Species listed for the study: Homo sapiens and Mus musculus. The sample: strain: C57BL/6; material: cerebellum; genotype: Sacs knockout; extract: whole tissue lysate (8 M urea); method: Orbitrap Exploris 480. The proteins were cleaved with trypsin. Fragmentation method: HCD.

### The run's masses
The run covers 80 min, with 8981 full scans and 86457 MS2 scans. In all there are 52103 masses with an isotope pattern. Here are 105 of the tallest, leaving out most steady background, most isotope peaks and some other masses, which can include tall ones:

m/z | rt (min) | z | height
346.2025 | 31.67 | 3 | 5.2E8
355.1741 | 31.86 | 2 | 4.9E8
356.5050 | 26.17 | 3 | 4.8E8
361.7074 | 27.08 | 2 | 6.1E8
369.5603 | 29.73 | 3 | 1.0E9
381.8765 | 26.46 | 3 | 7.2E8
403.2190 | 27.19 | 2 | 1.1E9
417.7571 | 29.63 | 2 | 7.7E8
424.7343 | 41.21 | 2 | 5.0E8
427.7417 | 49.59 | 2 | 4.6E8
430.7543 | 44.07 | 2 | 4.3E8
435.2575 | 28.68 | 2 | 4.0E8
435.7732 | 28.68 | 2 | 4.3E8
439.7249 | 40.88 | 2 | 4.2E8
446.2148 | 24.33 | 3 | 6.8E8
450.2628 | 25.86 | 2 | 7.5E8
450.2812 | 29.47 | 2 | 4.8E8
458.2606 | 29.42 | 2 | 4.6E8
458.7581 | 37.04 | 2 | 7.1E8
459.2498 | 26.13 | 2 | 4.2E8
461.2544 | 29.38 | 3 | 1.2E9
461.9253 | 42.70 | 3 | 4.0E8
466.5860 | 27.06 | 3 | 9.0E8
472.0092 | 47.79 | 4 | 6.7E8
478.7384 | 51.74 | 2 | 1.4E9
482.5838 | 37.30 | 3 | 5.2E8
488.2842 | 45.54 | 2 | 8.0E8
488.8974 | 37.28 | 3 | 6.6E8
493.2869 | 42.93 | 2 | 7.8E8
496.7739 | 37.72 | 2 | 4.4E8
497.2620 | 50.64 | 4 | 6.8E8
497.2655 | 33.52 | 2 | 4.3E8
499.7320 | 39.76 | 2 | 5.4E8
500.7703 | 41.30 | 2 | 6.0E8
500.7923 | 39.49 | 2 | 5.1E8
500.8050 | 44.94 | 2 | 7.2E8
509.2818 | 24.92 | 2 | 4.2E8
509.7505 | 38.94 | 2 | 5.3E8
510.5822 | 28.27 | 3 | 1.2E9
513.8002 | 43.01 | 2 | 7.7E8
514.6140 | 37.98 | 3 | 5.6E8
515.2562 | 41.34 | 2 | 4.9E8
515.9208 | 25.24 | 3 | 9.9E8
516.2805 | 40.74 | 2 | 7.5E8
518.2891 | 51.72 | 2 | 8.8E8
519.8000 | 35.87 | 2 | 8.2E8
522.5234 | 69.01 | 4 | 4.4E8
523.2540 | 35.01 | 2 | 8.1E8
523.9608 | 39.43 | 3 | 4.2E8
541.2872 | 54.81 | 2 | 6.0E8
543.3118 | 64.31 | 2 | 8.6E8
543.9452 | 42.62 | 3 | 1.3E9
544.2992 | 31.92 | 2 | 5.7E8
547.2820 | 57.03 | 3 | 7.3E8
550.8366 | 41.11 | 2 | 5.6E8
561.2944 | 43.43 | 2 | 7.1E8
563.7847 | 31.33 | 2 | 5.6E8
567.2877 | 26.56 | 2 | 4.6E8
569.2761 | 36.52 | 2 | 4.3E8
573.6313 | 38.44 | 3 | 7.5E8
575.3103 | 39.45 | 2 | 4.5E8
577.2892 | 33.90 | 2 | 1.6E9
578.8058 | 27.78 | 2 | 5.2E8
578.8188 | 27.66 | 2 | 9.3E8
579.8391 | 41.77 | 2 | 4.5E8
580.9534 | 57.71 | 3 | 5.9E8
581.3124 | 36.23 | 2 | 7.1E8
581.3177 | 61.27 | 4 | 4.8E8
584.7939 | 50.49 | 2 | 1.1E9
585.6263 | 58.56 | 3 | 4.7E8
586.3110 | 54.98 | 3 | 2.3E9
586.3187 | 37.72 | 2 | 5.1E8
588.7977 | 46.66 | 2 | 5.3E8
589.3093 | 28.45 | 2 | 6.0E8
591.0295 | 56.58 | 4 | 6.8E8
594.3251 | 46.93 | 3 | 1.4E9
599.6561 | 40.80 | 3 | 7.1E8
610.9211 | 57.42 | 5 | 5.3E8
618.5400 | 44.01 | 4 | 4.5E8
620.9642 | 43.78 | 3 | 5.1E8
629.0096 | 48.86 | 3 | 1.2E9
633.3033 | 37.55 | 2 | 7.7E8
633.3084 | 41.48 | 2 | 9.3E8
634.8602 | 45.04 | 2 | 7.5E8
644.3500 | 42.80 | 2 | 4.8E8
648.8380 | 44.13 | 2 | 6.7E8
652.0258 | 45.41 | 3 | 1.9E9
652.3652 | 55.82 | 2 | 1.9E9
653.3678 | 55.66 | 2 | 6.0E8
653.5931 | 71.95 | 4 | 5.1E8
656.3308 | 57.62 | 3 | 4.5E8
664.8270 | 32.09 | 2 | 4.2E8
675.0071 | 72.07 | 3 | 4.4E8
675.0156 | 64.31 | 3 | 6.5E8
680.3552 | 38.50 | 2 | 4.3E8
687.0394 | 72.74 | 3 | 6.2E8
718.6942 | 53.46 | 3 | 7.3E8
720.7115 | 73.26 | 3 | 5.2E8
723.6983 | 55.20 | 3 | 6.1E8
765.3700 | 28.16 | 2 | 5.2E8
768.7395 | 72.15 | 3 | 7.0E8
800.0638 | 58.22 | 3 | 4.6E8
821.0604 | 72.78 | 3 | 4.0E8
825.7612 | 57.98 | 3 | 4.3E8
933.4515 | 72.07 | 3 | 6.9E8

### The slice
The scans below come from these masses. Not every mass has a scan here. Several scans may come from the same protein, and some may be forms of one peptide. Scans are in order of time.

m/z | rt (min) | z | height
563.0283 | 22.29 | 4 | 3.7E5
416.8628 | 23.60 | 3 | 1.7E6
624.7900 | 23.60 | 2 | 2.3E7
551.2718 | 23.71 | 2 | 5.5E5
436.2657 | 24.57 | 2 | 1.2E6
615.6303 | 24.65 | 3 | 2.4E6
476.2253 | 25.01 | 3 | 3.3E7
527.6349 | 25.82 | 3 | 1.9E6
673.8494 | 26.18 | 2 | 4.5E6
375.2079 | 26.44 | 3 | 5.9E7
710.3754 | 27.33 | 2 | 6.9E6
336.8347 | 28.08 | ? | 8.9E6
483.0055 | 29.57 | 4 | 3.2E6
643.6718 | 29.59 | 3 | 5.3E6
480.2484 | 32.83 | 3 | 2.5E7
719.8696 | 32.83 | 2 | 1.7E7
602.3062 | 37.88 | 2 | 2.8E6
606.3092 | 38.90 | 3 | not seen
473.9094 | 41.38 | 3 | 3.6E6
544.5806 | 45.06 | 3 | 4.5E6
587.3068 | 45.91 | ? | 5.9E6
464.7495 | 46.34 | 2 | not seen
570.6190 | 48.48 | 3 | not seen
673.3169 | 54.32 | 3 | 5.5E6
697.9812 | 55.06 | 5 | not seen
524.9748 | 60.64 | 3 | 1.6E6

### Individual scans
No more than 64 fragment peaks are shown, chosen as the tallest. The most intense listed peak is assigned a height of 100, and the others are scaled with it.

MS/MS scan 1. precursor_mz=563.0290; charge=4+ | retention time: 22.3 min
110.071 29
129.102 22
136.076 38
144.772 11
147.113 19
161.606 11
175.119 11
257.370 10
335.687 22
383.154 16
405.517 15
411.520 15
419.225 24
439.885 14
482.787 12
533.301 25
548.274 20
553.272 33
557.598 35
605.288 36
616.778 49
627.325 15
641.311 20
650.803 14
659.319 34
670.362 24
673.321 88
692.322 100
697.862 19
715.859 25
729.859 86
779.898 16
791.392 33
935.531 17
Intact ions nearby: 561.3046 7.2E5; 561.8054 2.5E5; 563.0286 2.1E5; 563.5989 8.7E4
Fragment annotation: y_1 +K 147.113, y_5 419.225, y_6 +E 548.274, y_7 +G 605.288, y_8 +S 692.322, y_9 +V 791.392, b_10(2+) 616.778, b_10(3+) 411.520, b_11(2+) +I 673.321, b_12(2+) +I 729.859, y_1-H2O 129.102
Potential peptides:
1. QM[+15.9949]ARDERNQSIIVSGESGAGK: 0.90
Protein: Unconventional myosin-Va (Myo5a, Q99104)

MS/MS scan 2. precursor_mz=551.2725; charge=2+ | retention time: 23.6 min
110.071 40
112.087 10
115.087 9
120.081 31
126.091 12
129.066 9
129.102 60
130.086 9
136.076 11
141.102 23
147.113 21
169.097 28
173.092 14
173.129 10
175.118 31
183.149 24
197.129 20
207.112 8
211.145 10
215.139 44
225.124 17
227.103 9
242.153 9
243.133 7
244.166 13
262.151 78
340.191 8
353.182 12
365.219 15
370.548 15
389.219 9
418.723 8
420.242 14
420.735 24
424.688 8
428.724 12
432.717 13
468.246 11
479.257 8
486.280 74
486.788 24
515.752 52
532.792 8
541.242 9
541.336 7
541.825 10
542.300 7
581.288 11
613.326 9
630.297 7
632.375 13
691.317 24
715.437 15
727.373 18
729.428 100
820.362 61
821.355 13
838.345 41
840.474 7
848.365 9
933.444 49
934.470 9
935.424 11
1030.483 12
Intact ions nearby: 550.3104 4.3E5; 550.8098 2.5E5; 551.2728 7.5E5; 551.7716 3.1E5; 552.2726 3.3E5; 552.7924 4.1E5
Fragment annotation: y_1 +R 175.118, y_5 691.317, y_6 +E 820.362, y_7 +L 933.444, y_8(2+) +P 515.752, b_2 +AP 169.097, a_2 141.102, immonium R-NH3 112.087
Potential peptides:
1. APLEEQQMR: 0.99
Protein: Regulating synaptic membrane exocytosis 1 (Rims1, F6VBV0)

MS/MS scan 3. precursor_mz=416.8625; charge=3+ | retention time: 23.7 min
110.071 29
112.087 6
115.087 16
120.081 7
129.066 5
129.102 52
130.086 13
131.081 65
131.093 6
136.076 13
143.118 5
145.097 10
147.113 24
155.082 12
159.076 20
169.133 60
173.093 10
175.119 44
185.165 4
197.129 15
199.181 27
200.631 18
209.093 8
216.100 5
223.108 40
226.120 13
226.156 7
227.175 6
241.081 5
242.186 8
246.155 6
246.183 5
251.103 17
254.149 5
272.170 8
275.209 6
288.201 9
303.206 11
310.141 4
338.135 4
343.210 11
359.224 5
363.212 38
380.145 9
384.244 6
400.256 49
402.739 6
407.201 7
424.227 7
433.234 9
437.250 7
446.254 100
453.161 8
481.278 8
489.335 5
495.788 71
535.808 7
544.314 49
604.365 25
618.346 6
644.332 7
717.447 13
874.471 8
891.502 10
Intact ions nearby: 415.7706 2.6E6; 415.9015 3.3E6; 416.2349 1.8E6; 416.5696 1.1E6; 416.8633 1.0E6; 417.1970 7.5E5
Fragment annotation: y_1 +K 147.113, y_2 +V 246.183, y_3 +G 303.206, y_4 +P 400.256, y_4(2+) 200.631, y_6 +ED 644.332, b_2 +SY 251.103, b_3 +E 380.145, y_1-H2O 129.102, y_1-NH3 130.086, a_2 223.108, immonium Y 136.076
Potential peptides:
1. SYEPQEDPGVK: 0.99
Protein: Transaldolase (Taldo1, Q93092)

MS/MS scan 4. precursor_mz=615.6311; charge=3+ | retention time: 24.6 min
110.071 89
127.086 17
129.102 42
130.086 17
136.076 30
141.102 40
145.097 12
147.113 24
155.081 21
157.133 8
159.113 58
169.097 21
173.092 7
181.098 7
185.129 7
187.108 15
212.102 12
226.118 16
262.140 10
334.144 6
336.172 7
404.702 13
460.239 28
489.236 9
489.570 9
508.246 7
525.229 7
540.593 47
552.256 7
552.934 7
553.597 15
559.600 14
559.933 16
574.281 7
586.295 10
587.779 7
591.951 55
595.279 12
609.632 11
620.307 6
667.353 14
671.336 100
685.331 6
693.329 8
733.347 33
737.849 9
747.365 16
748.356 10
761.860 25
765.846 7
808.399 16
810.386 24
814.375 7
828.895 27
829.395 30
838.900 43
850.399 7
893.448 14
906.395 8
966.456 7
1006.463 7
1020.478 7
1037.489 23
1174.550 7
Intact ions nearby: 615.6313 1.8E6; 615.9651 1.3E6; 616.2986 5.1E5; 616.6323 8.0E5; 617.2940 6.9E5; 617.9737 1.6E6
Fragment annotation: y_1 +K 147.113, y_2 +D 262.140, y_4 +PT 460.239, y_5 +N 574.281, y_6 +P 671.336, y_6(2+) 336.172, y_7 +H 808.399, y_7(2+) 404.702, y_12(2+) 620.307, y_14(2+) +PE 733.347, y_15(2+) +G 761.860, y_16(2+) +P 810.386, y_16(3+) 540.593, y_17(2+) +G 838.900, y_17(3+) 559.600, y_18(3+) +P 591.951, b_2 +AP 169.097, b_3 +G 226.118, b_12 1037.489, b_13 +H 1174.550, b_13(2+) 587.779, b_15(2+) +PN 693.329, y_1-H2O 129.102, y_1-NH3 130.086, y_3-H2O(2+) 173.092, b_11-H2O 906.395, a_2 141.102, precursor-H2O(3+) 609.632, internal-PG-CO 127.086, internal-PG 155.081, internal-PN 212.102, internal-PNPTD 525.229, immonium H 110.071, y_17(3+)+i 559.933
Potential peptides:
1. APGPGPEGSSSLHPNPTDK: 0.99
Protein: Breast cancer anti-estrogen resistance protein 1 (Bcar1, Q61140)

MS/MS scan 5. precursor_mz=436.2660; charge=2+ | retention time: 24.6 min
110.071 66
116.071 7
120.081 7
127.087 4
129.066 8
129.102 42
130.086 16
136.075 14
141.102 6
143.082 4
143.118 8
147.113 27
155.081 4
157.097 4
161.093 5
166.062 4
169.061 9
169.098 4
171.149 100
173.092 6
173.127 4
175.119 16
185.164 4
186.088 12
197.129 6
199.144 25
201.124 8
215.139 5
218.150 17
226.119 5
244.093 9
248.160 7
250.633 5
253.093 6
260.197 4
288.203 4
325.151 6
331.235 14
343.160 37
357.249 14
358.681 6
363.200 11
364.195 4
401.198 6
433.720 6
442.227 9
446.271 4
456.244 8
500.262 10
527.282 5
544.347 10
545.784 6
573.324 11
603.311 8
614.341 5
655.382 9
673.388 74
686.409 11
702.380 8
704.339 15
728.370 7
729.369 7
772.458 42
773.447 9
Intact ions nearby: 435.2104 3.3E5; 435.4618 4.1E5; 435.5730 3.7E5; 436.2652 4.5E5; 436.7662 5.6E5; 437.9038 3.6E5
Fragment annotation: y_1 +K 147.113, y_2 +A 218.150, y_3 +I 331.235, y_5 +NV 544.347, y_6 +E 673.388, y_7 +V 772.458, b_2 +VV 199.144, b_4 +EN 442.227, y_1-H2O 129.102, y_1-NH3 130.086, y_2-NH3 201.124, y_6-H2O 655.382, a_2 171.149, internal-EN 244.093, internal-VEN-H2O 325.151, internal-VEN 343.160, internal-ENVI 456.244
Potential peptides:
1. VVENVIAK: 0.99
Protein: Phosphatidylinositol 3,4,5-trisphosphate-dependent Rac exchanger 2 protein (Prex2, Q3LAC4)

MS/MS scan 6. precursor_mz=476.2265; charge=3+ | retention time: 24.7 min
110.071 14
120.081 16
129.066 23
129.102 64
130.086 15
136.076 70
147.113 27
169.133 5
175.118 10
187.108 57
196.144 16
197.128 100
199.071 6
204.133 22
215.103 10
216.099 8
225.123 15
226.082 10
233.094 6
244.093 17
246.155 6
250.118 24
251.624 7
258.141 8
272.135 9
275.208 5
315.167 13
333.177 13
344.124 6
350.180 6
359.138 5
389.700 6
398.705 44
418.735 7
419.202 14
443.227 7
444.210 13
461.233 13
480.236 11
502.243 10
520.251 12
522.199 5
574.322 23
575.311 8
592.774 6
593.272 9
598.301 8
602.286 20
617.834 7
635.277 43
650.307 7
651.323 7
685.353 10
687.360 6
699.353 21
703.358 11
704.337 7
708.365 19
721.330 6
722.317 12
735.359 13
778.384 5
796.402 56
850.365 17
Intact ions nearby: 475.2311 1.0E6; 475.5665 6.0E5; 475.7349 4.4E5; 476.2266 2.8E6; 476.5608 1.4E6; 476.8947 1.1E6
Fragment annotation: y_1 +K 147.113, y_2 +K 275.208, y_4 +C[+57.0215]Y 598.301, y_5 +T 699.353, y_5(2+) 350.180, y_6 +P 796.402, y_6(2+) 398.705, y_7(2+) +Y 480.236, b_2 +[-18.0106]-EI 225.123, y_1-H2O 129.102, y_1-NH3 130.086, y_6-H2O 778.384, y_6-H2O(2+) 389.700, y_9-H2O(2+) 592.774, y_9-NH3(2+) 593.272, a_2 197.128, internal-PTC[+57.0215] 359.138, internal-YPTC[+57.0215] 522.199, immonium Y 136.076
Potential peptides:
1. [-18.0106]-EIENYPTC[+57.0215]YKK: 0.60
Protein: Gamma-soluble NSF attachment protein (Napg, Q9CWZ7), if the peptide is right

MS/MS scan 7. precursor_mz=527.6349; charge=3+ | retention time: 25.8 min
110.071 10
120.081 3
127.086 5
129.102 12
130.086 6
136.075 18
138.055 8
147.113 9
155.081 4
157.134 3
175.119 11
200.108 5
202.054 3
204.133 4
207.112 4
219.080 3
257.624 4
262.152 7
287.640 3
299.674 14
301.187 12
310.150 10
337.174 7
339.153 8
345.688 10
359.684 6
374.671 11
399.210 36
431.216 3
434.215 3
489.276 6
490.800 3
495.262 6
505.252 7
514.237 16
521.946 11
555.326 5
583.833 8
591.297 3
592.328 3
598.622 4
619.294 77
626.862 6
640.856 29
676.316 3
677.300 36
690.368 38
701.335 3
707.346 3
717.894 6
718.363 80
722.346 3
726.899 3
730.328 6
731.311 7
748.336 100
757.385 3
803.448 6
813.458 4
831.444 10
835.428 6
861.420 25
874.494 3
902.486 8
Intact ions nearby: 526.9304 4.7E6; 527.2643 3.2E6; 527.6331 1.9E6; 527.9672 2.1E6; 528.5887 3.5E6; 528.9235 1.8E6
Fragment annotation: y_1 +K 147.113, y_2 +G 204.133, y_3 +P 301.187, y_8 757.385, b_5(2+) 299.674, b_9(2+) 490.800, b_10(2+) +E 555.326, b_11(2+) +G 583.833, b_12(2+) +N 640.856, b_14(2+) +PG 717.894, y_1-H2O 129.102, y_1-NH3 130.086, b_2-NH3(2+) 127.086
Potential peptides:
1. LRRGDIIGVEGNPGK: 0.90
Protein: Lysine--tRNA ligase (Kars1, Q99MN1)

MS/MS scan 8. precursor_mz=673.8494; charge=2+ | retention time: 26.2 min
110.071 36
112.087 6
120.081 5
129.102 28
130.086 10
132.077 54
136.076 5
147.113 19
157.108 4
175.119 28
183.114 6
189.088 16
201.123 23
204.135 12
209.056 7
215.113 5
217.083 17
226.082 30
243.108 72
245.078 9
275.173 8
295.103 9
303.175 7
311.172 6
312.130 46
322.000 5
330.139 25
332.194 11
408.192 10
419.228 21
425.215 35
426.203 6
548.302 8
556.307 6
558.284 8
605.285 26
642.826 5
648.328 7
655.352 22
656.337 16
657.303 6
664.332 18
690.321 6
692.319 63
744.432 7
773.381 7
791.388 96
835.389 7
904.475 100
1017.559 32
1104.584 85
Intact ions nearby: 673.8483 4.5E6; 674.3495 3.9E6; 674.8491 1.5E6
Against scan 1, this peptide measures about 902.40 Da lighter. The peaks in common include scan 1's y_1, y_5, y_7, y_8 and y_9.
Fragment annotation: y_1 +K 147.113, y_2 +G 204.135, y_3 +A 275.173, y_4 +G 332.194, y_5 +S 419.228, y_7 +GE 605.285, y_8 +S 692.319, y_9 +V 791.388, y_10 +I 904.475, y_11 +I 1017.559, y_12 +S 1104.584, b_2 +NQ 243.108, b_3 +S 330.139, b_5 +II 556.307, y_1-H2O 129.102, y_1-NH3 130.086, y_9-H2O 773.381, b_2-NH3 226.082, b_3-H2O 312.130, b_4-H2O 425.215, b_4-NH3 426.203, a_2 215.113, internal-SI-H2O 183.114, internal-ES-CO 189.088, internal-SI 201.123, internal-ES 217.083
Potential peptides:
1. NQSIIVSGESGAGK: 0.99
Protein: Unconventional myosin-Va (Myo5a, Q99104) (or a close relative)

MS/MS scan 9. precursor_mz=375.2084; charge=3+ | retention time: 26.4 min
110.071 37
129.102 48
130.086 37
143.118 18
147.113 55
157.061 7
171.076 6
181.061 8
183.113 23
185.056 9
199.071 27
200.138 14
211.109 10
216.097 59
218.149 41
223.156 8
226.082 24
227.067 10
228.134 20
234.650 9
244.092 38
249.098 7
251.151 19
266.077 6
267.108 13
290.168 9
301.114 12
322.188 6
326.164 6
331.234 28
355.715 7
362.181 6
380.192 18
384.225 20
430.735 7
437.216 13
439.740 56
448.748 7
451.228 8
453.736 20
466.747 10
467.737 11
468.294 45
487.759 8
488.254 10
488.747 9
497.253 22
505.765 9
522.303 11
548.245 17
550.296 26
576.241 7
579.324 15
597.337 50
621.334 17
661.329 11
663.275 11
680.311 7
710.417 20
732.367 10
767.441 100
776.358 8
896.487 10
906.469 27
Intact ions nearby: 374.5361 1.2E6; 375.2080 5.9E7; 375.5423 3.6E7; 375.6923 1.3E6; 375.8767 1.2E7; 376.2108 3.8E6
Fragment annotation: y_1 +K 147.113, y_2 +A 218.149, y_3 +L 331.234, y_4 +H 468.294, y_4(2+) 234.650, y_5 +E 597.337, y_6 +L 710.417, y_6(2+) 355.715, y_7 +G 767.441, y_7(2+) 384.225, y_8 +E 896.487, y_8(2+) 448.748, y_9(2+) +N 505.765, b_2 +IN 228.134, b_8 906.469, b_8(2+) 453.736, y_1-H2O 129.102, y_1-NH3 130.086, y_5-H2O 579.324, y_5-H2O(2+) 290.168, y_8-H2O(2+) 439.740, y_9-NH3(2+) 497.253, b_2-NH3 211.109, b_7-NH3 776.358, a_2 200.138, internal-NE-CO 216.097, internal-HL-CO 223.156, internal-NE-H2O 226.082, internal-NE 244.092, internal-EH-H2O 249.098, internal-HL 251.151, internal-EH 267.108, internal-NEG 301.114, internal-HLA 322.188, internal-LEH-H2O 362.181, internal-LEH 380.192, internal-GLEH 437.216, internal-EHLA 451.228, immonium H 110.071
Potential peptides:
1. INEGLEHLAK: 0.99
Protein: Gamma-soluble NSF attachment protein (Napg, Q9CWZ7)

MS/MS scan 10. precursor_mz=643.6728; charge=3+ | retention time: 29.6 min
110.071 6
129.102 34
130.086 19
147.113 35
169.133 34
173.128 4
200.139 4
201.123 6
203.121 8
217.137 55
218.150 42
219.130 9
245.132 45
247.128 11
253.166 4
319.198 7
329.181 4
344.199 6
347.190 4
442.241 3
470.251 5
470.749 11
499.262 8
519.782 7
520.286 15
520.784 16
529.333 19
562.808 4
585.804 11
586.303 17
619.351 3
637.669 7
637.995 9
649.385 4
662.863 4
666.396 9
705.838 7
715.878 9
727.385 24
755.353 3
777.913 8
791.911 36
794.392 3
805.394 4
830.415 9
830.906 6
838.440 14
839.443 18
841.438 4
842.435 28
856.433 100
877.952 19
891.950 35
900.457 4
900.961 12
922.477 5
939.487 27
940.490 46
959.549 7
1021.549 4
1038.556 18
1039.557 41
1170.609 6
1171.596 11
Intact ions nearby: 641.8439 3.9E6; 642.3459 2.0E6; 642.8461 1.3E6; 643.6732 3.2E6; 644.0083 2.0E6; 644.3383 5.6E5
Fragment annotation: y_1 +K 147.113, y_2 +A 218.150, y_3 +E 347.190, y_7 805.394, y_12(2+) 715.878, y_14(2+) +ND 830.415, b_4 499.262, b_7(2+) +VER 442.241, b_9(2+) +LQ 562.808, b_10(2+) +L 619.351, b_11(2+) +S 662.863, b_13(2+) +EE 791.911, b_14(2+) +E 856.433, b_15(2+) +A 891.950, y_1-H2O 129.102, y_1-NH3 130.086, y_2-H2O 200.139, y_2-NH3 201.123, y_3-H2O 329.181, b_2-NH3 253.166, precursor-H2O(3+) 637.669, precursor-NH3(3+) 637.995
Potential peptides:
1. LRNDVERLQLSEEEAK: 0.99
Protein: Unconventional myosin-Va (Myo5a, Q99104)

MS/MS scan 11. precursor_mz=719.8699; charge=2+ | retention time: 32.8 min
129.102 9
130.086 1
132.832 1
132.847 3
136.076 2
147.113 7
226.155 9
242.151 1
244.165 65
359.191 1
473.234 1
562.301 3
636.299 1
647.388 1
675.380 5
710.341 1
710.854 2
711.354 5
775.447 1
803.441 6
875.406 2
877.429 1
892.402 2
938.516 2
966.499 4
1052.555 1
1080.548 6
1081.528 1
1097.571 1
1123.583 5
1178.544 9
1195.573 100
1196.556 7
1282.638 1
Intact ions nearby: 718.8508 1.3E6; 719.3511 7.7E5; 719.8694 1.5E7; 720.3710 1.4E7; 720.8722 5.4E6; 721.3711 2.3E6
Fragment annotation: y_1 +K 147.113, y_2 +P 244.165, y_3 +D 359.191, y_4 +N 473.234, y_5 +Y 636.299, y_7 +LQ 877.429, y_10 +EYL 1282.638, b_4 562.301, b_5 +L 675.380, b_6 +Q 803.441, b_7 +Y 966.499, b_8 +N 1080.548, b_9 +D 1195.573, y_1-H2O 129.102, y_1-NH3 130.086, y_2-H2O 226.155, b_9-NH3 1178.544, a_5 647.388, a_6 775.447, a_8 1052.555, precursor-H2O(2+) 710.854, precursor-NH3(2+) 711.354, internal-LQ 242.151, immonium Y 136.076
Potential peptides:
1. REYLLQYNDPK: 0.99
Protein: NADH dehydrogenase [ubiquinone] 1 beta subcomplex subunit 4 (Ndufb4, Q9CQC7)

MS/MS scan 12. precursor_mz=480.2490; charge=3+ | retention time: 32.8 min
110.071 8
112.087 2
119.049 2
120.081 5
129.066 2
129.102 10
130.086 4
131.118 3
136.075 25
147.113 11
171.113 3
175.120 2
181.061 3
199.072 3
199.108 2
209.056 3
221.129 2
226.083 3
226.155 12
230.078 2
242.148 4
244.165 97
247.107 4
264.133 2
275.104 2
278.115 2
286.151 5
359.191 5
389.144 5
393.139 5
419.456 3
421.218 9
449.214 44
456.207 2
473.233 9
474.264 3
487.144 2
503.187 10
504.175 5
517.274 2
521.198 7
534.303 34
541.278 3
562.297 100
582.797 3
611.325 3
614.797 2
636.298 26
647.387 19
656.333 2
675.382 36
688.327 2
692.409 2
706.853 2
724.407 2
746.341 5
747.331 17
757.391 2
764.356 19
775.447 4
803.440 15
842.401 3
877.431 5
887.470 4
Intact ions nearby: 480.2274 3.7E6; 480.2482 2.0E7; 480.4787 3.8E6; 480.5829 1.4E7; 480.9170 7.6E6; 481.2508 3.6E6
Same neutral mass as scan 11, in a different charge state and at about the same time. The peaks in common include scan 11's b_4, b_5, b_6, y_1, y_2, y_3, y_4 and y_5.
Fragment annotation: y_1 +K 147.113, y_2 +P 244.165, y_3 +D 359.191, y_4 +N 473.233, y_5 +Y 636.298, y_6 +Q 764.356, b_2 +RE 286.151, b_3 +Y 449.214, b_4 +L 562.297, b_5 +L 675.382, b_6 +Q 803.440, y_1-H2O 129.102, y_1-NH3 130.086, y_2-H2O 226.155, y_4-NH3 456.207, y_6-H2O 746.341, y_6-NH3 747.331, a_3 421.218, a_4 534.303, a_5 647.387, a_6 775.447, internal-ND 230.078, internal-LQ 242.148, internal-YN 278.115, internal-YND 393.139, internal-QYND 521.198, immonium R-NH3 112.087, immonium Y 136.075
Potential peptides:
1. REYLLQYNDPK: 0.99
Protein: NADH dehydrogenase [ubiquinone] 1 beta subcomplex subunit 4 (Ndufb4, Q9CQC7)
Likely co-fragmented peptide: ENPTTFM[+15.9949]GHYLHEVAR, charge 4, m/z 480.23; its peaks: y_1 175.120, y_4 474.264, y_5 611.325, y_6 724.407, y_7 887.470

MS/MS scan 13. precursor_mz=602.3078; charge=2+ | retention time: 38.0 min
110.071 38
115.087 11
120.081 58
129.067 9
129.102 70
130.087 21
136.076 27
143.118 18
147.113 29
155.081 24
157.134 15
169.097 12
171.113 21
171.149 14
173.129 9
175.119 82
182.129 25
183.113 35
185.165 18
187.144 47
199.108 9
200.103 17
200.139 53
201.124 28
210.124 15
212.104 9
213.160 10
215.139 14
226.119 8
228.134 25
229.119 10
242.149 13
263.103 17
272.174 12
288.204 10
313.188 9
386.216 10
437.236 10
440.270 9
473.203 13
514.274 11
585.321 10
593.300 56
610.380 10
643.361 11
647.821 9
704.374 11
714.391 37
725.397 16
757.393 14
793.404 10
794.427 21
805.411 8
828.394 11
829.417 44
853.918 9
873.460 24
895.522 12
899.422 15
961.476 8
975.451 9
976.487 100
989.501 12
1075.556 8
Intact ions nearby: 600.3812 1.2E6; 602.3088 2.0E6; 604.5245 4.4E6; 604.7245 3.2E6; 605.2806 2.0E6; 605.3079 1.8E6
Fragment annotation: y_1 +R 175.119, y_2 +P 272.174, y_4 +GG 386.216, y_5 +Q 514.274, y_7 +LS 714.391, y_8 +D 829.417, y_9 +F 976.487, y_10 +V 1075.556, b_2 +QV 228.134, b_2-H2O 210.124, b_4-NH3 473.203, a_2 200.139, precursor-H2O(2+) 593.300, internal-GGP 212.104, immonium F 120.081
Potential peptides:
1. QVFDLSQGGPR: 0.99
Protein: Diacylglycerol kinase zeta (Dgkz, Q80UP3)

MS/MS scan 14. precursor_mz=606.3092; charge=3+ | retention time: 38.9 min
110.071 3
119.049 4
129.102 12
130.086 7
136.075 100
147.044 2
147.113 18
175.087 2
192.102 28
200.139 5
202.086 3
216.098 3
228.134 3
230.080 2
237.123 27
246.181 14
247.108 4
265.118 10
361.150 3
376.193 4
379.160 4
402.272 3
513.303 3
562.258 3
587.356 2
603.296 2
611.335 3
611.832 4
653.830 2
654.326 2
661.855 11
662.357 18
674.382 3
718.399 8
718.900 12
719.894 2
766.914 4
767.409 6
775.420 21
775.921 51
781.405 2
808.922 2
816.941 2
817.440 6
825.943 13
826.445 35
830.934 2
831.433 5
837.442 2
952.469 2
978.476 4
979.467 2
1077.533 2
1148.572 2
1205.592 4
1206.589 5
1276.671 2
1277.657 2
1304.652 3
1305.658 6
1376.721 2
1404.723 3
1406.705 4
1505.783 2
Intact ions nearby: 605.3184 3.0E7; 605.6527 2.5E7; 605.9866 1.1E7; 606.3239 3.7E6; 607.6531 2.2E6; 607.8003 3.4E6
Fragment annotation: y_1 +K 147.113, y_2 +V 246.181, y_4 +GV 402.272, y_6 +GQ 587.356, y_7 +S 674.382, y_8 +Y 837.442, y_9 +D 952.469, y_11(2+) +LR 611.335, b_2 +YT 265.118, y_1-H2O 129.102, y_1-NH3 130.086, y_5-NH3 513.303, b_2-H2O 247.108, a_2 237.123, immonium Y 136.075, y_11(2+)+i 611.832
Potential peptides:
1. YTSLMLRDYSGQGVVK: 0.90
Protein: WD repeat-containing protein 1 (WDR1, O75083, Homo sapiens)

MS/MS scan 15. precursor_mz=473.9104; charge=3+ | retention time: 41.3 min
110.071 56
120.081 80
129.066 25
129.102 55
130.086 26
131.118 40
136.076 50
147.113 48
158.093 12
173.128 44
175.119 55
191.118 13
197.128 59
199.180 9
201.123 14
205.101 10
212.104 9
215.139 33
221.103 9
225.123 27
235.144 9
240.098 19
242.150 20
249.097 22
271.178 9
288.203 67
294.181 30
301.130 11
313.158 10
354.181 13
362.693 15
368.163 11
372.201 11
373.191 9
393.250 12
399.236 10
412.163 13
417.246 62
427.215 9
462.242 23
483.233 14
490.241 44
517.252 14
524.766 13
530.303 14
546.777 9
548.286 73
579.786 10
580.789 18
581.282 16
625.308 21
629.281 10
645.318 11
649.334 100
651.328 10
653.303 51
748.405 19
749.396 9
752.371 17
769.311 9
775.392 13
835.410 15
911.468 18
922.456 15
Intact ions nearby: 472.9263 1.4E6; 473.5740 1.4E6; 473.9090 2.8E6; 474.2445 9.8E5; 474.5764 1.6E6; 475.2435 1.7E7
Fragment annotation: y_1 +K 147.113, y_2 +F 294.181, y_3 +V 393.250, y_3(2+) 197.128, y_4 +H 530.303, y_6 +NM 775.392, y_7 +F 922.456, b_2 +LQ 242.150, y_1-H2O 129.102, y_1-NH3 130.086, y_8-NH3(2+) 517.252, y_9-NH3(2+) 581.282, b_2-NH3 225.123, immonium H 110.071, immonium F 120.081
Potential peptides:
1. LQQQFNMHVFK: 0.98
Protein: Unconventional myosin-Va (Myo5a, Q99104) (or a close relative)
Likely co-fragmented peptide: ELQHYVTMELR, charge 3, m/z 473.57; its peaks: y_1 175.119, y_2 288.203, y_3 417.246, y_4 548.286, y_5 649.334, y_6 748.405, y_7 911.468

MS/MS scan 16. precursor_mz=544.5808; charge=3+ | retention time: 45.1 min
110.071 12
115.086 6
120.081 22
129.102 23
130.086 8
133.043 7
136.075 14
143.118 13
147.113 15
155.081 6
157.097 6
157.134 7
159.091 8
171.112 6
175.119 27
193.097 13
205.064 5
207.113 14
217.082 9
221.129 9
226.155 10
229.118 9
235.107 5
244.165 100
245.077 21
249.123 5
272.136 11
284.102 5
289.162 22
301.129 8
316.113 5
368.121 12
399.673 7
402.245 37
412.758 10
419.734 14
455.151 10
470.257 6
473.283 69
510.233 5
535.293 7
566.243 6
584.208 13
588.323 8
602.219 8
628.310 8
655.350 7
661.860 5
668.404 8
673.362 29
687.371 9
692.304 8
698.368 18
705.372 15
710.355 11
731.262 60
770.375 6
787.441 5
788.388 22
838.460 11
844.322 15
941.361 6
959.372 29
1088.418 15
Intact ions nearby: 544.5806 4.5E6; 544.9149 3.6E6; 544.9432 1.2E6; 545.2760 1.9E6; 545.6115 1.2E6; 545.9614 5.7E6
Fragment annotation: y_1 +R 175.119, y_2 +N 289.162, y_3 +L 402.245, y_4 +A 473.283, y_6 +EA 673.362, y_7 +D 788.388, b_3 +DDH 368.121, b_4 +S 455.151, b_5 +F 602.219, b_6 +E 731.262, b_8 +LD 959.372, b_9 +E 1088.418, y_2-NH3 272.136, y_6-H2O 655.350, y_7-H2O 770.375, b_5-H2O 584.208, b_8-H2O 941.361, internal-SF-CO 207.113, internal-DE-CO 217.082, internal-LD 229.118, internal-SF 235.107, internal-DE 245.077, internal-DEA 316.113, immonium H 110.071, immonium F 120.081
Potential peptides:
1. DDHSFELDEAALNR: 0.99
Protein: Atlastin-1 (Atl1, Q8BH66)

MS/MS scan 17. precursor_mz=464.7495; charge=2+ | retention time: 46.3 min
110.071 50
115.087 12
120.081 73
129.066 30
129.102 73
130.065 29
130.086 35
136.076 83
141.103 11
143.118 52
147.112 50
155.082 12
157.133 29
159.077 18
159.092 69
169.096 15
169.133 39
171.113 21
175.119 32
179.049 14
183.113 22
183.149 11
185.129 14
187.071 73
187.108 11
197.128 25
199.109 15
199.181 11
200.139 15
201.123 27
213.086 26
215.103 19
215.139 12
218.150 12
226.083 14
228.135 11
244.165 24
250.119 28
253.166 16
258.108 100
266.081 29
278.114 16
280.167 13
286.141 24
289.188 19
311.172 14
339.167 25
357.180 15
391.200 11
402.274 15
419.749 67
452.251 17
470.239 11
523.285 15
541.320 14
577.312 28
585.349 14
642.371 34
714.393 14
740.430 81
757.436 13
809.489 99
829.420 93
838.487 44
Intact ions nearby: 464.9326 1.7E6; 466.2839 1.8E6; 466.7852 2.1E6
Fragment annotation: no ion series assigned
Potential peptides: no peptide assigned

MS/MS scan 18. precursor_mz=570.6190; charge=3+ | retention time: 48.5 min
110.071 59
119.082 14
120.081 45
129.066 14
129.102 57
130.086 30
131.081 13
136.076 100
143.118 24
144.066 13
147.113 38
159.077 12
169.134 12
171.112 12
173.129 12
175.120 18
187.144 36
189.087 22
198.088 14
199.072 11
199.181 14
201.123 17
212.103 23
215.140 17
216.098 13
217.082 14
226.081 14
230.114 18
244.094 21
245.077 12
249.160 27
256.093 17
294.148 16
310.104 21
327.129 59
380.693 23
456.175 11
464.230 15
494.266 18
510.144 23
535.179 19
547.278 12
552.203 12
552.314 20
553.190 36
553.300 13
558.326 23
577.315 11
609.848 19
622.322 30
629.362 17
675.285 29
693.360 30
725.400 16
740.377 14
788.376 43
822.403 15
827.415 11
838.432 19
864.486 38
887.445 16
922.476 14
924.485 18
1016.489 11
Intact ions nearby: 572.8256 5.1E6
Fragment annotation: y_1 +K 147.113, y_2 +M[+15.9949] 294.148, y_4 +SL 494.266, y_6 +GA 622.322, y_7 +A 693.360, y_8 +E 822.403, b_2 +TI 215.140, b_6 788.376, b_7 +V 887.445, b_8 +E 1016.489, y_1-H2O 129.102, y_1-NH3 130.086, y_6-CH4SO 558.326, y_7-CH4SO 629.362, a_2 187.144, internal-GAS-H2O 198.088, internal-GAS 216.098, immonium H 110.071, immonium Y 136.076
Potential peptides:
1. TIC[+57.0215]HYIVEAGASLM[+15.9949]K with an M+1 precursor: 0.99
Protein: Diacylglycerol kinase zeta (Dgkz, Q80UP3)

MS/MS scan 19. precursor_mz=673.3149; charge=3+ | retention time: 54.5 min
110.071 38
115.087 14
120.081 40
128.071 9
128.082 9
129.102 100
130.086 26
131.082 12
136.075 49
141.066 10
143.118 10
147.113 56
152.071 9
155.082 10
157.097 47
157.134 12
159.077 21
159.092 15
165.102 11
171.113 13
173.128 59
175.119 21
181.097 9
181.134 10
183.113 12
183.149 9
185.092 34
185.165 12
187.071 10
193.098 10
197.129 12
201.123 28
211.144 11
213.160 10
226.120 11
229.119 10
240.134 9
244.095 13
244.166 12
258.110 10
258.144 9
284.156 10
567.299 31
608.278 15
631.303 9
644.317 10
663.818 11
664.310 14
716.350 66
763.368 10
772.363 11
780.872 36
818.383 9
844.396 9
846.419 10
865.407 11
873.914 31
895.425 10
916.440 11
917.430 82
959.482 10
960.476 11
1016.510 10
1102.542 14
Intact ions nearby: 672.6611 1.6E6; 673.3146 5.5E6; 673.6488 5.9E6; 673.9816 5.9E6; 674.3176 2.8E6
Fragment annotation: y_1 +R 175.119, y_5 567.299, y_5(2+) 284.156, y_7 +WY 916.440, y_11(2+) 716.350, y_12(2+) +E 780.872, y_13(2+) +W 873.914, y_14(2+) +S 917.430, b_2 +SP 185.092, y_12-NH3(2+) 772.363, y_13-NH3(2+) 865.407, a_2 157.097, immonium H 110.071, immonium F 120.081, immonium Y 136.075, immonium W 159.092
Potential peptides:
1. SPSWEPFRDWYPAHSR: 0.90
Protein: Heat shock protein beta-1 (Hspb1, P14602)

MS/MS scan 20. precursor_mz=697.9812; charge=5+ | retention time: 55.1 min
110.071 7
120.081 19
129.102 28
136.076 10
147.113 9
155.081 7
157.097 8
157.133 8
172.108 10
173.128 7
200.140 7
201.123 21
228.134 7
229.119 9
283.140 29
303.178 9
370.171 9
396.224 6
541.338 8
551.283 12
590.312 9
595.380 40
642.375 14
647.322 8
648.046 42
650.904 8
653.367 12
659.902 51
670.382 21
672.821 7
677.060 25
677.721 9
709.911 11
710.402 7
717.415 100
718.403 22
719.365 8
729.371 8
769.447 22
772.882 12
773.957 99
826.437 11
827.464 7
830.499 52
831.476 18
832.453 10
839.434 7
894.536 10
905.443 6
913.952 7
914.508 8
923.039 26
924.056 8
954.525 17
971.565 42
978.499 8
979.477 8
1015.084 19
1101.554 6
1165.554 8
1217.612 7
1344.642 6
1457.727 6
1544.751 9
Fragment annotation: y_1 +K 147.113, y_10(2+) 595.380, y_11(2+) +E 659.902, y_12(2+) +D 717.415, y_13(2+) +I 773.957, y_14(2+) +I 830.499, y_15(2+) +Q 894.536, y_16(2+) +G 923.039, y_17(2+) +P 971.565, y_17(3+) 648.046, y_18(2+) +S 1015.084, y_18(3+) 677.060, b_5 541.338, b_6 +E 670.382, b_7 +V 769.447, b_9 +GQ 954.525, b_10 +M[+15.9949] 1101.554, b_10(2+) 551.283, b_12 +EN 1344.642, b_12(2+) 672.821, b_13 +I 1457.727, b_13(2+) 729.371, b_14 +S 1544.751, b_14(2+) 772.882, b_17(2+) +PGQ 913.952, y_1-H2O 129.102, y_11-H2O(2+) 650.904, b_17-NH3(2+) 905.443, internal-PG 155.081, internal-VG 157.097, internal-IS-CO 173.128, internal-NI-CO 200.140, internal-IS 201.123, internal-NI 228.134, internal-EV 229.119, internal-PGQ 283.140, internal-SPGQ 370.171, internal-PGQI 396.224
Potential peptides:
1. KIGELEVGQM[+15.9949]ENISPGQIIDEPIRPVNIPRK: 0.99
Protein: Unconventional myosin-Va (Myo5a, Q99104)

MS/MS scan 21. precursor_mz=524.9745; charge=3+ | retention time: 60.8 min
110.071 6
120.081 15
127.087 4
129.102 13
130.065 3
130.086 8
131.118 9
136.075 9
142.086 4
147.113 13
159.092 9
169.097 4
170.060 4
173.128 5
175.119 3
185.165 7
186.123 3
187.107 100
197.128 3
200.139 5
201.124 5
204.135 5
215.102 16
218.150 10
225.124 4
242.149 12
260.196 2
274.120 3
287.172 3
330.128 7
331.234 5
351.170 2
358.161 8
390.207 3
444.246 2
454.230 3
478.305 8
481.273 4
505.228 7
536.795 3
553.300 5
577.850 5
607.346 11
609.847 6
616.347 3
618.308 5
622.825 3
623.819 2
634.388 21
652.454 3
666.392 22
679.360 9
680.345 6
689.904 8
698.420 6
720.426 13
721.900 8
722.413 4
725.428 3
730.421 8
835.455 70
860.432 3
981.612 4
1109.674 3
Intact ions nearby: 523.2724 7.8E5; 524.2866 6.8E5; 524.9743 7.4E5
Fragment annotation: y_1 +K 147.113, y_2 +G 204.135, y_3 +M[+15.9949] 351.170, y_7(2+) 390.207, y_10(2+) +GRL 553.300, y_11(2+) +L 609.847, y_12(2+) +L 666.392, y_13(2+) +Q 730.421, b_2 +IQ 242.149, y_1-H2O 129.102, y_1-NH3 130.086, y_2-H2O 186.123, y_2-NH3 187.107, y_3-CH4SO 287.172, y_11-CH4SO(2+) 577.850, y_12-CH4SO(2+) 634.388, y_13-CH4SO(2+) 698.420, y_13-NH3(2+) 721.900, b_2-NH3 225.124
Potential peptides:
1. IQLLGRLVSLEM[+15.9949]GK: 0.99
Protein: Alpha-aminoadipic semialdehyde dehydrogenase (Aldh7a1, Q9DBF1)
Likely co-fragmented peptide: DVDLEFLAK, charge 2, m/z 525.28; its peaks: b_2 215.102, y_2 218.150, b_3 330.128, y_3 331.234, y_4 478.305, y_5 607.346, y_6 720.426, y_7 835.455

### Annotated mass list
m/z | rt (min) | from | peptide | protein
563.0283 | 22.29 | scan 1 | QM[+15.9949]ARDERNQSIIVSGESGAGK | Myo5a
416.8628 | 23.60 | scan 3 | SYEPQEDPGVK | Taldo1
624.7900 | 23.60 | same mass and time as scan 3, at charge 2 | SYEPQEDPGVK | Taldo1
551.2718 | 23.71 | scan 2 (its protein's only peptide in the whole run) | APLEEQQMR | Rims1 (rests on one peptide)
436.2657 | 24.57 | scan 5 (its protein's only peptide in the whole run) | VVENVIAK | Prex2 (rests on one peptide)
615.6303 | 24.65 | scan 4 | APGPGPEGSSSLHPNPTDK | Bcar1
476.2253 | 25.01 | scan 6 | [-18.0106]-EIENYPTC[+57.0215]YKK (uncertain) | Napg, if the peptide is right
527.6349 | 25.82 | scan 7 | LRRGDIIGVEGNPGK | Kars1
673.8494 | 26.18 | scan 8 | NQSIIVSGESGAGK | Myo5a (or a close relative)
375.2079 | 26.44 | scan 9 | INEGLEHLAK | Napg
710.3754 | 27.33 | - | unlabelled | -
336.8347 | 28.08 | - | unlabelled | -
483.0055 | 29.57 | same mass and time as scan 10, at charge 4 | LRNDVERLQLSEEEAK | Myo5a
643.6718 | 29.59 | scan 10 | LRNDVERLQLSEEEAK | Myo5a
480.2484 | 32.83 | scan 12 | REYLLQYNDPK | Ndufb4
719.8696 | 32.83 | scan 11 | REYLLQYNDPK | Ndufb4
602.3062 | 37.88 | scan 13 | QVFDLSQGGPR | Dgkz
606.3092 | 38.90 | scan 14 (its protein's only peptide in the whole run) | YTSLMLRDYSGQGVVK | WDR1 (rests on one peptide)
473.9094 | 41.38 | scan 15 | LQQQFNMHVFK | Myo5a (or a close relative)
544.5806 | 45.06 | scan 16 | DDHSFELDEAALNR | Atl1
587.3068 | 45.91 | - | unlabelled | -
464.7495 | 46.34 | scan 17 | unlabelled | -
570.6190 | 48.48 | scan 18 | TIC[+57.0215]HYIVEAGASLM[+15.9949]K with an M+1 precursor | Dgkz
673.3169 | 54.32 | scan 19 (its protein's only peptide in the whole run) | SPSWEPFRDWYPAHSR | Hspb1 (rests on one peptide)
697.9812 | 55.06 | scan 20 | KIGELEVGQM[+15.9949]ENISPGQIIDEPIRPVNIPRK | Myo5a
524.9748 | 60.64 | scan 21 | IQLLGRLVSLEM[+15.9949]GK | Aldh7a1

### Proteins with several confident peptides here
- Scans 1, 8, 10, 15 and 20: 5 peptides of Unconventional myosin-Va (Myo5a, Q99104). These scans cover residues 149-169, 461-471, 964-979 and 1437-1467 of its 1853 residues. 2 of the peptides could also come from a close relative.
- Scans 13 and 18: 2 peptides of Diacylglycerol kinase zeta (Dgkz, Q80UP3). These scans cover residues 325-335 and 873-887 of its 929 residues.